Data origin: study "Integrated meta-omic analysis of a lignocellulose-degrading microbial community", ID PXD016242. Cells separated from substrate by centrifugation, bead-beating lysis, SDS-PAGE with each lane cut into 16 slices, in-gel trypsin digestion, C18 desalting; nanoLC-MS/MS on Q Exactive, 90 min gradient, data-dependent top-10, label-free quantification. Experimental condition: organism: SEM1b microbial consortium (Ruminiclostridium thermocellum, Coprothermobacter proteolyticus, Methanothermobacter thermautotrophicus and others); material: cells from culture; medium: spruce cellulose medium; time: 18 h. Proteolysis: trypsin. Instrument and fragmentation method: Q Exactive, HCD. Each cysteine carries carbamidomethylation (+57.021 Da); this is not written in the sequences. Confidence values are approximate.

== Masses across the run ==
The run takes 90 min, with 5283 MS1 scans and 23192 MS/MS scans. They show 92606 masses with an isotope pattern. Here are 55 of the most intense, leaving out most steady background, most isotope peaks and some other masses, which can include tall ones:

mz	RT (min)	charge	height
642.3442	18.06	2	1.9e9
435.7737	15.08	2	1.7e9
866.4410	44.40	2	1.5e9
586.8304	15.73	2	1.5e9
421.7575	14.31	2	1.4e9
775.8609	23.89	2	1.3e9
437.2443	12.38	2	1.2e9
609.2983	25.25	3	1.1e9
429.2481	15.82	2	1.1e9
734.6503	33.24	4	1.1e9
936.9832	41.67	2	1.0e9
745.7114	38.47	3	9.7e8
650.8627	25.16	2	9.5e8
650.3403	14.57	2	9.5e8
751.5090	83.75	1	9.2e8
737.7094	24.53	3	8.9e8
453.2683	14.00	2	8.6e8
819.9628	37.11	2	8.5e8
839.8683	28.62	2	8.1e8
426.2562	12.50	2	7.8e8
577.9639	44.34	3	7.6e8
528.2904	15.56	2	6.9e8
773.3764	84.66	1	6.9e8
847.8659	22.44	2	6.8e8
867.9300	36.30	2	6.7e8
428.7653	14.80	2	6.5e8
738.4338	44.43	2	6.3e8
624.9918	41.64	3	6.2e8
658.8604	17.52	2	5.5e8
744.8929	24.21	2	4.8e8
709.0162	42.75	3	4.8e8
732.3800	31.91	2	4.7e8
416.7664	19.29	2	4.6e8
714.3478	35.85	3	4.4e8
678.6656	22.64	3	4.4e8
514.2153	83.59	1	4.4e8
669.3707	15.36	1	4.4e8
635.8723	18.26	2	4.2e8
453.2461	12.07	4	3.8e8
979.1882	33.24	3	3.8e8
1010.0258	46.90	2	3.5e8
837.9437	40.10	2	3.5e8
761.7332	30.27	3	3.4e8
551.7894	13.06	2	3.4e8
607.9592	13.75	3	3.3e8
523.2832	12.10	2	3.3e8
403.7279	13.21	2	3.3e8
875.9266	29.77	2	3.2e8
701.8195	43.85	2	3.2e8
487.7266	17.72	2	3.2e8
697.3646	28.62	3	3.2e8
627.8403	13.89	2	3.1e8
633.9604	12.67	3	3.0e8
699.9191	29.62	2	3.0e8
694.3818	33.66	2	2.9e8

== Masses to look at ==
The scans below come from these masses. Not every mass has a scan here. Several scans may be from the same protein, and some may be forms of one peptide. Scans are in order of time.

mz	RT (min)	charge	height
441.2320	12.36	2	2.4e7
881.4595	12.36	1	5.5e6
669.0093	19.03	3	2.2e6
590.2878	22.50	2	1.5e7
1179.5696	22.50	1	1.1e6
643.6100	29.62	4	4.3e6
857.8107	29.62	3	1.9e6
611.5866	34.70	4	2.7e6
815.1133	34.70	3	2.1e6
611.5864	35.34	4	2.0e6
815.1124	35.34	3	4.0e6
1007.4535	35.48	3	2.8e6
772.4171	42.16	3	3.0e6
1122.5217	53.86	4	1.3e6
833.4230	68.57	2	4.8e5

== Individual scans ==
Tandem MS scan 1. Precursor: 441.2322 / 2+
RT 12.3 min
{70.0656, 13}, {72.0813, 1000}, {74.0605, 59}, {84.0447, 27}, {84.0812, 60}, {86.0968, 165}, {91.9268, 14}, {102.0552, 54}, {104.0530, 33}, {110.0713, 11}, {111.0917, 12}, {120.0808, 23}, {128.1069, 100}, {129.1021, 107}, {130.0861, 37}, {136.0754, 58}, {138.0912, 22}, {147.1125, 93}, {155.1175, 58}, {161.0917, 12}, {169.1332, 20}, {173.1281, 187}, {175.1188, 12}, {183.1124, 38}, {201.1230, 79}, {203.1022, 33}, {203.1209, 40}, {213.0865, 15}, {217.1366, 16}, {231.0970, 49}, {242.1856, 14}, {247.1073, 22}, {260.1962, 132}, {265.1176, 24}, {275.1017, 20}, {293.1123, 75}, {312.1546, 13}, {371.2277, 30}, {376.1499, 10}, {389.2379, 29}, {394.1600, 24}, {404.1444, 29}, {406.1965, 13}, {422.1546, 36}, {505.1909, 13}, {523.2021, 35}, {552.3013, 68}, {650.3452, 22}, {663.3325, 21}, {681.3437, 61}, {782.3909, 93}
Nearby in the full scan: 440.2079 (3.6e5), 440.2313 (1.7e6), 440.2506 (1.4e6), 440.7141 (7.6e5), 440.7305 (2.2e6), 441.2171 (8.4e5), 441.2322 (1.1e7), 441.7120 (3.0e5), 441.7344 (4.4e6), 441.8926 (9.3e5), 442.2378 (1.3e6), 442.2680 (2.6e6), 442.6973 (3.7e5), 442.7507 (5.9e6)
Peak assignments: 72.0813 Imm-V, 173.1281 a2, 86.0968 Imm-L/I, 260.1962 y2, 129.1021 y1-H2O, 782.3909 y6, 147.1125 y1, 201.1230 b2, 293.1123 internal EY, 552.3013 y4, 681.3437 y5, 84.0812 Imm-K-NH3, 74.0605 Imm-T, 136.0754 Imm-Y, 102.0552 Imm-E, 231.0970 internal TE, 183.1124 b2-H2O, 130.0861 y1-NH3, 422.1546 internal EYE, 523.2021 internal TEYE, 203.1022 internal TE-CO, 371.2277 y3-H2O, 389.2379 y3, 404.1444 internal EYE-H2O, 84.0447 Imm-E-H2O, 265.1176 internal EY-CO, 394.1600 internal TEY, 663.3325 y5-H2O, 275.1017 internal EY-H2O, 213.0865 internal TE-H2O, 242.1856 y2-H2O, 312.1546 b3-H2O, 406.1965 internal YEL, 376.1499 internal TEY-H2O
ID: VTEYELK - 90%

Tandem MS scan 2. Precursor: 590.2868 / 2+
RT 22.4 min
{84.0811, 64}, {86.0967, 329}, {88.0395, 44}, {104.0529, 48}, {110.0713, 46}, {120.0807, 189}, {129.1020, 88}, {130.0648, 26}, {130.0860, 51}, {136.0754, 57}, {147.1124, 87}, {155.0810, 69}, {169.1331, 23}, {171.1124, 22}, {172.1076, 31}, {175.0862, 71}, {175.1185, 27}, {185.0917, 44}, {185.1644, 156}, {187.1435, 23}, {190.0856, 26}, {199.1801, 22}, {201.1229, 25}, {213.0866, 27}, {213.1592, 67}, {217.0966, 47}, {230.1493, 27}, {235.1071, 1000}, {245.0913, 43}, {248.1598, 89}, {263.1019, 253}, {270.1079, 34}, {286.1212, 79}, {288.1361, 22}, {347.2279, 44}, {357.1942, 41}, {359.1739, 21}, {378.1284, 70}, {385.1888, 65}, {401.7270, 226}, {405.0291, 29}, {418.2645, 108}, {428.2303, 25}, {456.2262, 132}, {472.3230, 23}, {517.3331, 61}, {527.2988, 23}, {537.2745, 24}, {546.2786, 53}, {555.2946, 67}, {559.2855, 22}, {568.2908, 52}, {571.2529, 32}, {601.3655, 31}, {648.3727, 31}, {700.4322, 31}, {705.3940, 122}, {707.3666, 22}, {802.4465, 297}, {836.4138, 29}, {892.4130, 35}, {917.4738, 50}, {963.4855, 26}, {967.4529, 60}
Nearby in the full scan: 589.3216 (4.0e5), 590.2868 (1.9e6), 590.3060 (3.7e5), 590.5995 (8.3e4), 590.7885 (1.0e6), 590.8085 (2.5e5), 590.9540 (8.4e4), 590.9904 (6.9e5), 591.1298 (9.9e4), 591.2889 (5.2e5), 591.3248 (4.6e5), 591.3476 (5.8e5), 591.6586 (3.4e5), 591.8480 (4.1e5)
Peak assignments: 235.1071 a2, 802.4465 y8, 263.1019 b2, 401.7270 y8^2, 120.0807 Imm-F, 456.2262 internal PGMVA, 705.3940 y7, 418.2645 y4, 248.1598 y2, 129.1020 y1-H2O, 147.1124 y1, 286.1212 internal PGM, 378.1284 b3, 155.0810 internal PG, 555.2946 internal PGMVAV, 385.1888 internal PGMV, 84.0811 Imm-K-NH3, 517.3331 y5, 130.0860 y1-NH3, 917.4738 y9, 104.0529 Imm-M, 185.0917 internal DP-CO, 88.0395 a1, 347.2279 y3, 245.0913 b2-H2O, 270.1079 internal DPG, 648.3727 y6, 213.0866 internal DP, 230.1493 y2-H2O, 201.1229 internal VT, 171.1124 internal VA, 288.1361 internal GMV, 359.1739 internal GMVA
ID: DFDPGMVAVTK - 99%

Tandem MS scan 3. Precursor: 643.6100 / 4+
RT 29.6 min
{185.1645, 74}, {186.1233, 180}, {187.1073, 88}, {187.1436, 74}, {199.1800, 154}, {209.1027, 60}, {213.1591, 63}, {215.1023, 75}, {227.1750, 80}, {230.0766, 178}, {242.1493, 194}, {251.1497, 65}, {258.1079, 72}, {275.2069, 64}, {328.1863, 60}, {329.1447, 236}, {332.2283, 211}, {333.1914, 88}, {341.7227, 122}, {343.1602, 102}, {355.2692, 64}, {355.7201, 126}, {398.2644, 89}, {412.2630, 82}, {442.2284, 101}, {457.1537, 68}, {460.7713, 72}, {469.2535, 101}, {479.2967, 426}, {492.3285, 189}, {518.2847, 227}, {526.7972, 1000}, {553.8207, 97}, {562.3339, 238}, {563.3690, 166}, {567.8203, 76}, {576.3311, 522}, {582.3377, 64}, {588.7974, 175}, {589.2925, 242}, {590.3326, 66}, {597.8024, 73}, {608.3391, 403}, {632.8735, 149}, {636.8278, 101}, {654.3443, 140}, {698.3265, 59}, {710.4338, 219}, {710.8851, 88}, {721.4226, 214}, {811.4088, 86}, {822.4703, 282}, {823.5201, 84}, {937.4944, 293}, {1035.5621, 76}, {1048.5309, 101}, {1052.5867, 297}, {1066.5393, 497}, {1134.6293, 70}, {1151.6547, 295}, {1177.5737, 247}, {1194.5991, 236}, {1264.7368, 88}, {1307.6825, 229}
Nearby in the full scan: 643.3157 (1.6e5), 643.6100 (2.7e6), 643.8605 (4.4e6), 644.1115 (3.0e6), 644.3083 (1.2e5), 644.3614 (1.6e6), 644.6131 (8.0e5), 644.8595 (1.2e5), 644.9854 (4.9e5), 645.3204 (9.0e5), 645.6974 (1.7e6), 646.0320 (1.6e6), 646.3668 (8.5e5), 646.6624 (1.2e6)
Peak assignments: 526.7972 b9^2, 576.3311 b10^2, 1066.5393 y9, 479.2967 y4, 608.3391 y5, 1052.5867 b9, 1151.6547 b10, 937.4944 y8, 822.4703 y7, 1177.5737 y10-NH3, 589.2925 y10-NH3^2, 1194.5991 y10, 329.1447 internal NDV, 1307.6825 y11, 518.2847 b9-NH3^2, 710.4338 b6, 721.4226 y6, 332.2283 y3, 242.1493 internal LQ, 492.3285 b4, 186.1233 internal GK, 230.0766 internal ND, 588.7974 y10-H2O^2, 563.3690 b5, 199.1800 internal LL-CO, 632.8735 b11^2, 654.3443 y11^2, 355.7201 b6^2, 343.1602 internal IND, 442.2284 internal INDV, 1048.5309 y9-H2O, 469.2535 y8^2, 1264.7368 b11, 187.1073 internal DV-CO, 333.1914 internal FGK, 710.8851 y12^2, 823.5201 b7, 412.2630 b7^2, 227.1750 internal LL, 1035.5621 b9-NH3, 567.8203 b10-NH3^2, 215.1023 internal DV, 185.1645 internal VI-CO, 597.8024 y10^2, 258.1079 internal QE, 460.7713 b8-NH3^2, 1134.6293 b10-NH3, 590.3326 y5-H2O, 251.1497 internal LH, 275.2069 y2, 355.2692 b3, 213.1591 internal VI, 328.1863 internal DVI, 209.1027 internal HA
ID: KLLHAFINDVILQEDTIEFGKK - 99%

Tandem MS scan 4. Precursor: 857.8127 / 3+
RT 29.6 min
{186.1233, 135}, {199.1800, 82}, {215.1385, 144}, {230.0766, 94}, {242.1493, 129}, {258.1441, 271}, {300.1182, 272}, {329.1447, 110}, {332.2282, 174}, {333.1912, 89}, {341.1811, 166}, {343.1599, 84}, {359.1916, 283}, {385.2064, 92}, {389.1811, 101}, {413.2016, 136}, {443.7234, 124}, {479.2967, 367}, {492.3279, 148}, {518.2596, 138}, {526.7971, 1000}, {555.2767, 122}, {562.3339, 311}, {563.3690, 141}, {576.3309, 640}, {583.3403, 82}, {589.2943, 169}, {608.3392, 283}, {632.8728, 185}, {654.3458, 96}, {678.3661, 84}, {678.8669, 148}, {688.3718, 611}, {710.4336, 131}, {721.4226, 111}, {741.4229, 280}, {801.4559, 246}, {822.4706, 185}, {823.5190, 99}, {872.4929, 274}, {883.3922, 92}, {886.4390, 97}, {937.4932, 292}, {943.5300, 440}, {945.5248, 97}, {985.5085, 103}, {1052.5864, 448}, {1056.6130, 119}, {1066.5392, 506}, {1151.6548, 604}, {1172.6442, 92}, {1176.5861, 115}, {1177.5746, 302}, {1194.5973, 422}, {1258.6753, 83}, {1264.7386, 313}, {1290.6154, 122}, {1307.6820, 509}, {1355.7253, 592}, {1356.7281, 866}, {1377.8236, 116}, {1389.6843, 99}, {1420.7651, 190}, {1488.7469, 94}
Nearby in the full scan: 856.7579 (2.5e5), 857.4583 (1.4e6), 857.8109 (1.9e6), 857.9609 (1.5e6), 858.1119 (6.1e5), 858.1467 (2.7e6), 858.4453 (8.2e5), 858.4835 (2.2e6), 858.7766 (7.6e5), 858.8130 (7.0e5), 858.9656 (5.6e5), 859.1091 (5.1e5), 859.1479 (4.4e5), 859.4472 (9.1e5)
The same neutral mass as scan 3, at another charge and at about the same time. Shared peaks include that scan's y5, y6, y7, y8, y9, y10, y11 and y11^2.
Peak assignments: 526.7971 b9^2, 576.3309 b10^2, 1151.6548 b10, 1307.6820 y11, 1066.5392 y9, 1052.5864 b9, 1194.5973 y10, 479.2967 y4, 1264.7386 b11, 1177.5746 y10-NH3, 937.4932 y8, 608.3392 y5, 1420.7651 y12, 822.4706 y7, 632.8728 b11^2, 332.2282 y3, 589.2943 y10-NH3^2, 492.3279 b4, 215.1385 internal TI, 563.3690 b5, 186.1233 internal GK, 710.4336 b6, 242.1493 internal LQ, 1377.8236 b12, 1176.5861 y10-H2O, 721.4226 y6, 329.1447 internal NDV, 823.5190 b7, 654.3458 y11^2, 230.0766 internal ND, 333.1912 internal FGK, 343.1599 internal IND
ID: KLLHAFINDVILQEDTIEFGKK - 99%

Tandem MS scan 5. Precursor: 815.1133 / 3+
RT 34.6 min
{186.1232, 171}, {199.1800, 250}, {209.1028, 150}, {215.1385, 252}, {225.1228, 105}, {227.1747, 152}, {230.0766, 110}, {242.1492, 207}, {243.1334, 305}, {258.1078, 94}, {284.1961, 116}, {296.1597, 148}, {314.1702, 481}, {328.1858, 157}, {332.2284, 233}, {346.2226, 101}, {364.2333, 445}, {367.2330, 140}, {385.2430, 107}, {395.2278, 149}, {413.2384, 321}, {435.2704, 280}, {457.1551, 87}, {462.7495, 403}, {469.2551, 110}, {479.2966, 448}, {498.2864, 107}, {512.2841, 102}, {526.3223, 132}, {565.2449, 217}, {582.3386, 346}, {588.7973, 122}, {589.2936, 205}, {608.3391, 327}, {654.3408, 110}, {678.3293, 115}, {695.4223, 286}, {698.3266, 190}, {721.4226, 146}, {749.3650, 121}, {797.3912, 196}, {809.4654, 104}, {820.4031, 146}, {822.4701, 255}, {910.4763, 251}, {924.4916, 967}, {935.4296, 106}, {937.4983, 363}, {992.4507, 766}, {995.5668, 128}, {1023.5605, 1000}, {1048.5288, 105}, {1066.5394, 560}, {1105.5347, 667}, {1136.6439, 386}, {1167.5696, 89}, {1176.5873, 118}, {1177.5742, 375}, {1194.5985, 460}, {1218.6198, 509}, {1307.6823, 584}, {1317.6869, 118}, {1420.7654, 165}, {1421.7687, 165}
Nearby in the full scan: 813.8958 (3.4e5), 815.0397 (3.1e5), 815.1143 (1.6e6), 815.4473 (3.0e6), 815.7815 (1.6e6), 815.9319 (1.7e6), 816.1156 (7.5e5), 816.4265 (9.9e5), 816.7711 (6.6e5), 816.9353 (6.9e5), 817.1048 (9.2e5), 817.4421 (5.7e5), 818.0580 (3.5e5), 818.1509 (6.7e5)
Relative to scan 3, this peptide measures about 128.09 Da lighter. The peaks in common include that scan's y6, y7, y8, y8^2, y9, y10, y11 and y11^2. Shifted by that mass: scan 3's b3 to 227.1747 (b2 here), b4 to 364.2333 (b3 here), b5 to 435.2704 (b4 here), b6 to 582.3386 (b5 here), b7 to 695.4223 (b6 here).
Peak assignments: 1023.5605 b9, 924.4916 b8, 1307.6823 y11, 1066.5394 y9, 1194.5985 y10, 479.2966 y4, 364.2333 b3, 462.7495 b8^2, 1136.6439 b10, 1177.5742 y10-NH3, 937.4983 y8, 582.3386 b5, 608.3391 y5, 695.4223 b6, 435.2704 b4, 822.4701 y7, 215.1385 internal TI, 199.1800 a2, 332.2284 y3, 242.1492 internal LQ, 589.2936 y10-NH3^2, 186.1232 internal GK, 1420.7654 y12, 1421.7687 y12 isotope, 328.1858 internal DVI, 227.1747 b2, 209.1028 internal HA, 296.1597 y5-NH3^2, 721.4226 y6, 995.5668 a9, 588.7973 y10-H2O^2, 1176.5873 y10-H2O, 469.2551 y8^2, 654.3408 y11^2, 230.0766 internal ND, 1048.5288 y9-H2O, 809.4654 b7, 512.2841 b9^2, 346.2226 b3-H2O, 258.1078 internal QE
ID: LLHAFINDVILQEDTIEFGKK - 99%
Another precursor seems to contribute: ELAVILGDAALSDTDK (2+, m/z 815.93): 243.1334 b2, 314.1702 b3, 413.2384 b4, 526.3223 b5, 565.2449 y5, 678.3293 y6, 749.3650 y7, 820.4031 y8, 935.4296 y9, 992.4507 y10, 1105.5347 y11, 1218.6198 y12, 1317.6869 y13

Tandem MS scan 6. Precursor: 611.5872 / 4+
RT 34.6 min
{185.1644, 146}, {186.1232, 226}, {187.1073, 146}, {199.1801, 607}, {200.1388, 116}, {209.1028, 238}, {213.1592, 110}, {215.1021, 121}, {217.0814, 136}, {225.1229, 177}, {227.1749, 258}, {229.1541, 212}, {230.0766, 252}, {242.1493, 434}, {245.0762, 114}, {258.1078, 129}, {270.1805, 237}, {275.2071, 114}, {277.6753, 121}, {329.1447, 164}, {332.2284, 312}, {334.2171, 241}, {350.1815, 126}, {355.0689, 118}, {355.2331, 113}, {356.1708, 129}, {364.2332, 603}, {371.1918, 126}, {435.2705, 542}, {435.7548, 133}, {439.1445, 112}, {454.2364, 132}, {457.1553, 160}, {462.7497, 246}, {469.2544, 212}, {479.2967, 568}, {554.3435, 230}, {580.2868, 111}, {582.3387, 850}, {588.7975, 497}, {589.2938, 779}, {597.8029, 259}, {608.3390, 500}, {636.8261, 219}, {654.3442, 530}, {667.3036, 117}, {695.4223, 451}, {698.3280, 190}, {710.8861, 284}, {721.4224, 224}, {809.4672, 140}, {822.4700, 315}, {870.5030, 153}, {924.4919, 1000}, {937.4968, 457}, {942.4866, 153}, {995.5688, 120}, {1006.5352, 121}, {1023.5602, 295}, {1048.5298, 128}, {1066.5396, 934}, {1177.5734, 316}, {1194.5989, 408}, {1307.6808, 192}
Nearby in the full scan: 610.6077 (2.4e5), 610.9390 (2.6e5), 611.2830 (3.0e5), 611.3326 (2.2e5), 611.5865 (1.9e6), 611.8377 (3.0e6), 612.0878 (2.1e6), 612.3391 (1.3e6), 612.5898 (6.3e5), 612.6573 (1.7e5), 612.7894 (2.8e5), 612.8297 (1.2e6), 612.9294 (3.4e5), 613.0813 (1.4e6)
Same neutral mass as scan 5, at another charge and at about the same time. Recurring here: scan 5's y6, y7, y8, y8^2, y9, y10, y11 and y11^2.
Peak assignments: 924.4919 b8, 1066.5396 y9, 582.3387 b5, 589.2938 y10-NH3^2, 199.1801 a2, 364.2332 b3, 479.2967 y4, 435.2705 b4, 654.3442 y11^2, 608.3390 y5, 588.7975 y10-H2O^2, 937.4968 y8, 695.4223 b6, 242.1493 internal LQ, 1194.5989 y10, 1177.5734 y10-NH3, 822.4700 y7, 332.2284 y3, 1023.5602 b9, 710.8861 y12^2, 597.8029 y10^2, 227.1749 b2, 230.0766 internal ND, 462.7497 b8^2, 209.1028 internal HA, 554.3435 a5, 186.1232 internal GK, 721.4224 y6, 469.2544 y8^2, 1307.6808 y11, 329.1447 internal NDV, 185.1644 internal VI-CO, 187.1073 internal DV-CO, 809.4672 b7, 217.0814 internal DT, 454.2364 b8-NH3^2, 356.1708 internal HAF, 258.1078 internal QE, 1048.5298 y9-H2O, 371.1918 internal LQE, 1006.5352 b9-NH3, 215.1021 internal DV, 995.5688 a9, 245.0762 internal ED, 275.2071 y2, 355.2331 internal ILQ, 213.1592 internal VI
ID: LLHAFINDVILQEDTIEFGKK - 99%

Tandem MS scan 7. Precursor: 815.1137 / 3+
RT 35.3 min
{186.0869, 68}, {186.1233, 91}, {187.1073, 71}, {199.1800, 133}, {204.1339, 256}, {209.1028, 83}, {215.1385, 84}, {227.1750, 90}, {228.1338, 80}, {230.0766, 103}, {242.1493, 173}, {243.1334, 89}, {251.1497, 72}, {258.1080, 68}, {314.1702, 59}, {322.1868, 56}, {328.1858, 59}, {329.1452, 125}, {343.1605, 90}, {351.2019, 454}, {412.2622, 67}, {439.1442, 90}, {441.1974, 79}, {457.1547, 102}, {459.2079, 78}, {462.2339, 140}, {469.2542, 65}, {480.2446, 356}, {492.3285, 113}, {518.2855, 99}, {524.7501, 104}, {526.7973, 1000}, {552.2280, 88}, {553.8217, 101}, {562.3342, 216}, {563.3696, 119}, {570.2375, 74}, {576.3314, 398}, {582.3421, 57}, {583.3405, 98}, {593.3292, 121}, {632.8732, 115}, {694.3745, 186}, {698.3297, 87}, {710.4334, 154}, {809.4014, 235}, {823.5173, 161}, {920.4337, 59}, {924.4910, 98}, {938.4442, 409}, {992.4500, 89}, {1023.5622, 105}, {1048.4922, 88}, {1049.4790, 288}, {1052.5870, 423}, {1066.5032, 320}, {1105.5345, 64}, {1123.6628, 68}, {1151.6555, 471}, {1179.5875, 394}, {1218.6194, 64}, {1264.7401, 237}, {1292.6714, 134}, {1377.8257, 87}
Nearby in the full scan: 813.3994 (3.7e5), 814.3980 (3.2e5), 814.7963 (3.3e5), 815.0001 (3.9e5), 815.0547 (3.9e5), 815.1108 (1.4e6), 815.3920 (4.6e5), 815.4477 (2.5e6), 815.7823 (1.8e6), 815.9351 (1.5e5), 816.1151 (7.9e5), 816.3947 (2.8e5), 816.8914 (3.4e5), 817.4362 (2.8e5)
Relative to scan 3, the neutral mass is about 128.09 Da lighter. Shared peaks include scan 3's b7, b7^2, b9, b9^2, b10, b10^2, b11 and b11^2. Moved by the same mass: that scan's y3 to 204.1339 (y2 here), y4 to 351.2019 (y3 here), y5 to 480.2446 (y4 here), y6 to 593.3292 (y5 here), y7 to 694.3745 (y6 here).
Peak assignments: 526.7973 b9^2, 1151.6555 b10, 351.2019 y3, 1052.5870 b9, 938.4442 y8, 576.3314 b10^2, 1179.5875 y10, 480.2446 y4, 1066.5032 y9, 1049.4790 y9-NH3, 204.1339 y2, 1264.7401 b11, 809.4014 y7, 694.3745 y6, 242.1493 internal LQ, 823.5173 b7, 710.4334 b6, 462.2339 y4-H2O, 1292.6714 y11, 199.1800 internal LL-CO, 329.1452 internal NDV, 593.3292 y5, 563.3696 b5, 632.8732 b11^2, 492.3285 b4, 524.7501 y9-H2O^2, 230.0766 internal ND, 518.2855 b9-NH3^2, 186.1233 y2-H2O, 227.1750 internal LL, 343.1605 internal IND, 243.1334 internal IE, 1048.4922 y9-H2O, 1377.8257 b12, 215.1385 internal TI, 209.1028 internal HA, 228.1338 internal IN, 459.2079 internal EDTI, 251.1497 internal LH, 187.1073 y2-NH3, 1123.6628 a10, 258.1080 internal QE, 412.2622 b7^2, 469.2542 internal LHAF, 920.4337 y8-H2O, 328.1858 internal DVI, 322.1868 internal LHA
ID: KLLHAFINDVILQEDTIEFGK - 99%

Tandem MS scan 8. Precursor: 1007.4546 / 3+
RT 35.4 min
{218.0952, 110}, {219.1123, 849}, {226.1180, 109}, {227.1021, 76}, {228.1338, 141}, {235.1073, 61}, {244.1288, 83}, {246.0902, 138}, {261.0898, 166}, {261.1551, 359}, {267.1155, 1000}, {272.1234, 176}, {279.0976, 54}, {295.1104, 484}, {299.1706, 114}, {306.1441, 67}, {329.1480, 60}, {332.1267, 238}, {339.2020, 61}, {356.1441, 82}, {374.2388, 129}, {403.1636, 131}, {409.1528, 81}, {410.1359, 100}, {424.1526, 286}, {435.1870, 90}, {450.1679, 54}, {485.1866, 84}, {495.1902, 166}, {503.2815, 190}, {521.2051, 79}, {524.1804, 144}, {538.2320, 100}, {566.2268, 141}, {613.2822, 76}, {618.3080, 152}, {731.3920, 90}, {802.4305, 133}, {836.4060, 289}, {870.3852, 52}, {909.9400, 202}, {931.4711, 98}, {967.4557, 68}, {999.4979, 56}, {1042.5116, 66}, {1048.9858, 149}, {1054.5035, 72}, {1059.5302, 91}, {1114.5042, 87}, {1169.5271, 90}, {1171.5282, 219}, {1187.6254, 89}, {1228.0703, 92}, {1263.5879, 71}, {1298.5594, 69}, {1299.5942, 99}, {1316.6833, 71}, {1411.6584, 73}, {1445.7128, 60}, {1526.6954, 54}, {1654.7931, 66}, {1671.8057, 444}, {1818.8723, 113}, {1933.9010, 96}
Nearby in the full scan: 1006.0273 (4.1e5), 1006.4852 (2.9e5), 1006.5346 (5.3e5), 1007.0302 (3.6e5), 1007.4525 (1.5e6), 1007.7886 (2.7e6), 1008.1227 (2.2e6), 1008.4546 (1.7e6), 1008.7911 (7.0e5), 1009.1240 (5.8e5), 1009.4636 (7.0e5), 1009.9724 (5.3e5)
Peak assignments: 267.1155 a2, 295.1104 b2, 1671.8057 y14, 261.1551 y2, 836.4060 y14^2, 424.1526 b3, 332.1267 internal MEA, 1171.5282 y19^2, 909.9400 y15^2, 503.2815 y4, 272.1234 internal EAA, 495.1902 b4, 261.0898 internal ME, 618.3080 y5, 1048.9858 y17^2, 524.1804 internal NMYD, 228.1338 internal IN, 566.2268 b5, 246.0902 internal NM, 802.4305 y7, 403.1636 internal MEAA, 374.2388 y3, 299.1706 internal AIN, 1818.8723 y15, 218.0952 internal NM-CO, 538.2320 a5, 410.1359 internal MYD, 931.4711 y8, 1933.9010 y16, 1228.0703 y20^2, 1059.5302 y9, 731.3920 y6, 1187.6254 y10, 1114.5042 y18^2, 485.1866 internal PEEE, 244.1288 y2-NH3, 356.1441 internal PEE, 409.1528 internal NMY, 227.1021 internal PE, 613.2822 internal PEEEK, 1263.5879 y21^2, 967.4557 y16^2, 1042.5116 y9-NH3, 329.1480 internal QEA, 1445.7128 y12, 279.0976 internal YD
ID: YMEAAINMYDFPEEEKQEALDEINK - 99%

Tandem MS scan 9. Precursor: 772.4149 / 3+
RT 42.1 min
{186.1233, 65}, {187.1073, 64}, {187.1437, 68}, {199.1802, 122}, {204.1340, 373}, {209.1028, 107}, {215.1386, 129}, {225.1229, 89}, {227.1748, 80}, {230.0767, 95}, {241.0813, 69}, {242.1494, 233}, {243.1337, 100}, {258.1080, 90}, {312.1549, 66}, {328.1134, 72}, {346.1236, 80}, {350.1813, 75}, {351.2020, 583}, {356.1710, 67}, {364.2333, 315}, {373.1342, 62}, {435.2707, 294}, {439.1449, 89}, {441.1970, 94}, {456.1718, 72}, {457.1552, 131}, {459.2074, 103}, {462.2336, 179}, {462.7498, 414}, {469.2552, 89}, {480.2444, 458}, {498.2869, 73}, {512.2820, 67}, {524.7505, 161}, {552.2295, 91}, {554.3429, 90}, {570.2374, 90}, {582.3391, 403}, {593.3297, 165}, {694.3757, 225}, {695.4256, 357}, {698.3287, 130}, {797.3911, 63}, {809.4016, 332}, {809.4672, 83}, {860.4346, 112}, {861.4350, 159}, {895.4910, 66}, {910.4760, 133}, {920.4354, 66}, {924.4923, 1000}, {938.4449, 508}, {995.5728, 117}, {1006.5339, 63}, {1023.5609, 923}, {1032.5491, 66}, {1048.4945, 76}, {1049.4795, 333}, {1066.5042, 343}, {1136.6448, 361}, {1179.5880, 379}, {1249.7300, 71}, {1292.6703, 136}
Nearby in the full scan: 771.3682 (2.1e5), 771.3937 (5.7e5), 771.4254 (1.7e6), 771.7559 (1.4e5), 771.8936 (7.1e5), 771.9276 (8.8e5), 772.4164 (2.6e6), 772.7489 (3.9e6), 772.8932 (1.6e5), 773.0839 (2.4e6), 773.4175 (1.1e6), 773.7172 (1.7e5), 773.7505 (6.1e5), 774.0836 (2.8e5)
Relative to scan 5, this peptide measures about 128.10 Da lighter. Recurring here: that scan's b5, b6, b7, b8, b8^2, b9, b9^2 and b10. Shifted by that mass: scan 5's y3 to 204.1340 (y2 here), y4 to 351.2020 (y3 here), y5 to 480.2444 (y4 here), y6 to 593.3297 (y5 here), y7 to 694.3757 (y6 here).
Peak assignments: 924.4923 b8, 1023.5609 b9, 351.2020 y3, 938.4449 y8, 480.2444 y4, 462.7498 b8^2, 582.3391 b5, 1179.5880 y10, 204.1340 y2, 1136.6448 b10, 695.4256 b6, 1066.5042 y9, 1049.4795 y9-NH3, 809.4016 y7, 364.2333 b3, 435.2707 b4, 242.1494 internal LQ, 694.3757 y6, 462.2336 y4-H2O, 593.3297 y5, 524.7505 y9-H2O^2, 1292.6703 y11, 215.1386 internal TI, 199.1802 a2, 209.1028 internal HA, 459.2074 internal EDTI, 243.1337 internal IE, 230.0767 internal ND, 554.3429 a5, 258.1080 internal QE, 469.2552 internal LHAF, 225.1229 internal IE-H2O, 809.4672 b7, 346.1236 internal EDT, 227.1748 b2, 1048.4945 y9-H2O, 328.1134 internal EDT-H2O, 1249.7300 b11, 187.1437 internal TI-CO, 512.2820 b9^2, 356.1710 internal HAF, 920.4354 y8-H2O, 186.1233 y2-H2O, 187.1073 y2-NH3, 1006.5339 b9-NH3, 373.1342 internal QED
ID: LLHAFINDVILQEDTIEFGK - 99%

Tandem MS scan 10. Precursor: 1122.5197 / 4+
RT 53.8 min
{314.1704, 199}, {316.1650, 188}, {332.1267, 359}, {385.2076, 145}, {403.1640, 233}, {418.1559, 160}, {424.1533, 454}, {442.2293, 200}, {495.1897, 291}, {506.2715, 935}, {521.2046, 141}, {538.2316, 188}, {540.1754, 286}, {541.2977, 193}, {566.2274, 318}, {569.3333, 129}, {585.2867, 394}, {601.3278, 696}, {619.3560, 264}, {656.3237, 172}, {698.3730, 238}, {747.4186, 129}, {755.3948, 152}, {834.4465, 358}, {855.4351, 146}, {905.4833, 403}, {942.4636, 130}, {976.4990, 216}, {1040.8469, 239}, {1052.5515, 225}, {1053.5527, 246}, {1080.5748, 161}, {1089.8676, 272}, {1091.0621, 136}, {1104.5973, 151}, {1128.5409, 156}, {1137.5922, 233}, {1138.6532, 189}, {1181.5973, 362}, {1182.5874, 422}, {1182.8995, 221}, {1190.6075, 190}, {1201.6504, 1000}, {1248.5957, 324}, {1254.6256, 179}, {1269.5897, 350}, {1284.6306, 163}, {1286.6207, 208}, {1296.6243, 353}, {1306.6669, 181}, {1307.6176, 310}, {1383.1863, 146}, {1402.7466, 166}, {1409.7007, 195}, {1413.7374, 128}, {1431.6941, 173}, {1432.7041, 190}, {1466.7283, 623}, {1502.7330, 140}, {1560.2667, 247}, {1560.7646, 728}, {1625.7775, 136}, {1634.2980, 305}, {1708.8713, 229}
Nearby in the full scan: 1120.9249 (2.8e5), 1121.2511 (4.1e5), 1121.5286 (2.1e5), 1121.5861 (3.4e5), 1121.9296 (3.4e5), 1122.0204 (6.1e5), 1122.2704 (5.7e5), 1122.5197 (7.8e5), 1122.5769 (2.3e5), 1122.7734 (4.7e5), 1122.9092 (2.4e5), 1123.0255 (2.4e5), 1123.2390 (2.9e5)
Peak assignments: 506.2715 y4, 1560.7646 y27^2, 1466.7283 y13, 424.1533 b3, 905.4833 y8, 1181.5973 y10, 332.1267 internal MEA, 834.4465 y7, 1296.6243 y11, 1269.5897 y32^3, 566.2274 b5, 1634.2980 y28^2, 495.1897 b4, 540.1754 internal NM(ox)YD, 1089.8676 y28^3, 619.3560 y5, 1053.5527 y9 isotope, 1040.8469 y27^3, 403.1640 internal MEAA, 1052.5515 y9, 976.4990 y17^2, 442.2293 internal QEAL, 314.1704 internal EAL, 1409.7007 y12, 1190.6075 y21^2, 538.2316 a5, 1254.6256 y22^2, 1383.1863 y24^2, 855.4351 y15^2, 385.2076 internal EAAI, 1625.7775 y28-NH3^2, 747.4186 y6
ID: YMEAAINM(ox)YDFPEEEKQEALDEIN(deam)KGLDEFASQLPAYR as its M+2 isotope - 75% / YMEAAINM(ox)YDFPEEEKQ(deam)EALDEINKGLDEFASQLPAYR as its M+2 isotope - 5%

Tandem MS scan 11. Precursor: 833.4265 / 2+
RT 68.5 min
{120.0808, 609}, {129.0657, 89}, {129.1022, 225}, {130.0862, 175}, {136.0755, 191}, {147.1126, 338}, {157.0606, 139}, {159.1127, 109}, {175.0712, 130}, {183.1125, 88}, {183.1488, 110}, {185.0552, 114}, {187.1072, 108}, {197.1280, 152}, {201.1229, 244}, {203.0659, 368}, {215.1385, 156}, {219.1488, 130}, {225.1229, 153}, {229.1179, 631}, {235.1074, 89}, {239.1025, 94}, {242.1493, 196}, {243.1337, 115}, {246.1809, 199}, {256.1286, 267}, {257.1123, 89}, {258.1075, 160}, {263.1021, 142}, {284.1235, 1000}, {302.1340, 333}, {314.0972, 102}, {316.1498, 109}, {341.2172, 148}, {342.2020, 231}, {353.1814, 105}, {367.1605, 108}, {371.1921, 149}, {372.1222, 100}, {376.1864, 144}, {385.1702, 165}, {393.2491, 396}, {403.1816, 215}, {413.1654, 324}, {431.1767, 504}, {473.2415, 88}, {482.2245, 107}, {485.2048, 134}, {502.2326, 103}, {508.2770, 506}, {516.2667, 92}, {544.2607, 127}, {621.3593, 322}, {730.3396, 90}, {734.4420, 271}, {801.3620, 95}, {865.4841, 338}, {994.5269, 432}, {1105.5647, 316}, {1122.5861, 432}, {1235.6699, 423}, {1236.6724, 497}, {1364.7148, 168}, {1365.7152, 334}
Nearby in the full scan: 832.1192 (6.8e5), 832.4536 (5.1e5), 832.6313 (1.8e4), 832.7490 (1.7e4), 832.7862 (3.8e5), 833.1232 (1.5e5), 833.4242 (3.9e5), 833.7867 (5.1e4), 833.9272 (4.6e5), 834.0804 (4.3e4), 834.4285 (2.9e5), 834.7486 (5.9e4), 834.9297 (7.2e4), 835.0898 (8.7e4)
Peak assignments: 284.1235 b3-H2O, 229.1179 internal VE, 120.0808 Imm-F, 508.2770 y4, 431.1767 b4, 1236.6724 y10 isotope, 994.5269 y8, 1122.5861 y9, 1235.6699 y10, 393.2491 y3, 203.0659 b2, 147.1126 y1, 865.4841 y7, 302.1340 b3, 413.1654 b4-H2O, 621.3593 y5, 1105.5647 y9-NH3, 734.4420 y6, 201.1229 internal VE-CO, 342.2020 internal VEL, 129.1022 y1-H2O, 403.1816 a4, 246.1809 y2, 242.1493 internal LQ, 130.0862 y1-NH3, 1364.7148 y11, 258.1075 internal QE, 215.1385 internal EL-CO, 225.1229 internal EL-H2O, 371.1921 internal ELQ, 376.1864 internal LDF, 263.1021 internal DF, 175.0712 a2, 544.2607 b5, 243.1337 internal EL, 185.0552 b2-H2O, 316.1498 internal SVE, 159.1127 internal SV-CO, 187.1072 internal SV, 353.1814 internal ELQ-H2O, 502.2326 internal LQEM, 801.3620 b7, 516.2667 a5, 235.1074 internal DF-CO, 473.2415 internal MLLD
ID: N(deam)SVELQEMLLDFVK - 98%

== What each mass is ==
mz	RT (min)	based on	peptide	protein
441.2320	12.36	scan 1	VTEYELK	Copper amine oxidase-like domain-containing protein (A3DGQ2)
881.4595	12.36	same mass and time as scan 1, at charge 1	VTEYELK	Copper amine oxidase-like domain-containing protein (A3DGQ2)
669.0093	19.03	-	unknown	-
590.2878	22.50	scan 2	DFDPGMVAVTK	Copper amine oxidase-like domain-containing protein (A3DGQ2)
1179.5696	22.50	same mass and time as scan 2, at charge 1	DFDPGMVAVTK	Copper amine oxidase-like domain-containing protein (A3DGQ2)
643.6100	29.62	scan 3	KLLHAFINDVILQEDTIEFGKK	Copper amine oxidase-like domain-containing protein (A3DGQ2)
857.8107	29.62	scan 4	KLLHAFINDVILQEDTIEFGKK	Copper amine oxidase-like domain-containing protein (A3DGQ2)
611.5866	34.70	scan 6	LLHAFINDVILQEDTIEFGKK	Copper amine oxidase-like domain-containing protein (A3DGQ2)
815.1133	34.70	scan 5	LLHAFINDVILQEDTIEFGKK	Copper amine oxidase-like domain-containing protein (A3DGQ2)
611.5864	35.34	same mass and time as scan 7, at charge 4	KLLHAFINDVILQEDTIEFGK	Copper amine oxidase-like domain-containing protein (A3DGQ2)
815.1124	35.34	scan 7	KLLHAFINDVILQEDTIEFGK	Copper amine oxidase-like domain-containing protein (A3DGQ2)
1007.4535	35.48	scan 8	YMEAAINMYDFPEEEKQEALDEINK	Copper amine oxidase-like domain-containing protein (A3DGQ2)
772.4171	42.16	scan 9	LLHAFINDVILQEDTIEFGK	Copper amine oxidase-like domain-containing protein (A3DGQ2)
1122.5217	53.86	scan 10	YMEAAINM(ox)YDFPEEEKQEALDEIN(deam)KGLDEFASQLPAYR as its M+2 isotope (uncertain)	Copper amine oxidase-like domain-containing protein (A3DGQ2)
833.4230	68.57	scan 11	N(deam)SVELQEMLLDFVK	Copper amine oxidase-like domain-containing protein (A3DGQ2)

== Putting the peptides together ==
- Scans 1, 2, 3, 4, 5, 6, 7, 8, 9, 10 and 11: 9 peptides of Copper amine oxidase-like domain-containing protein (Cthe_1912, A3DGQ2, Acetivibrio thermocellus). These scans cover residues 178-191, 196-206, 218-224 and 232-291 of its 535 residues.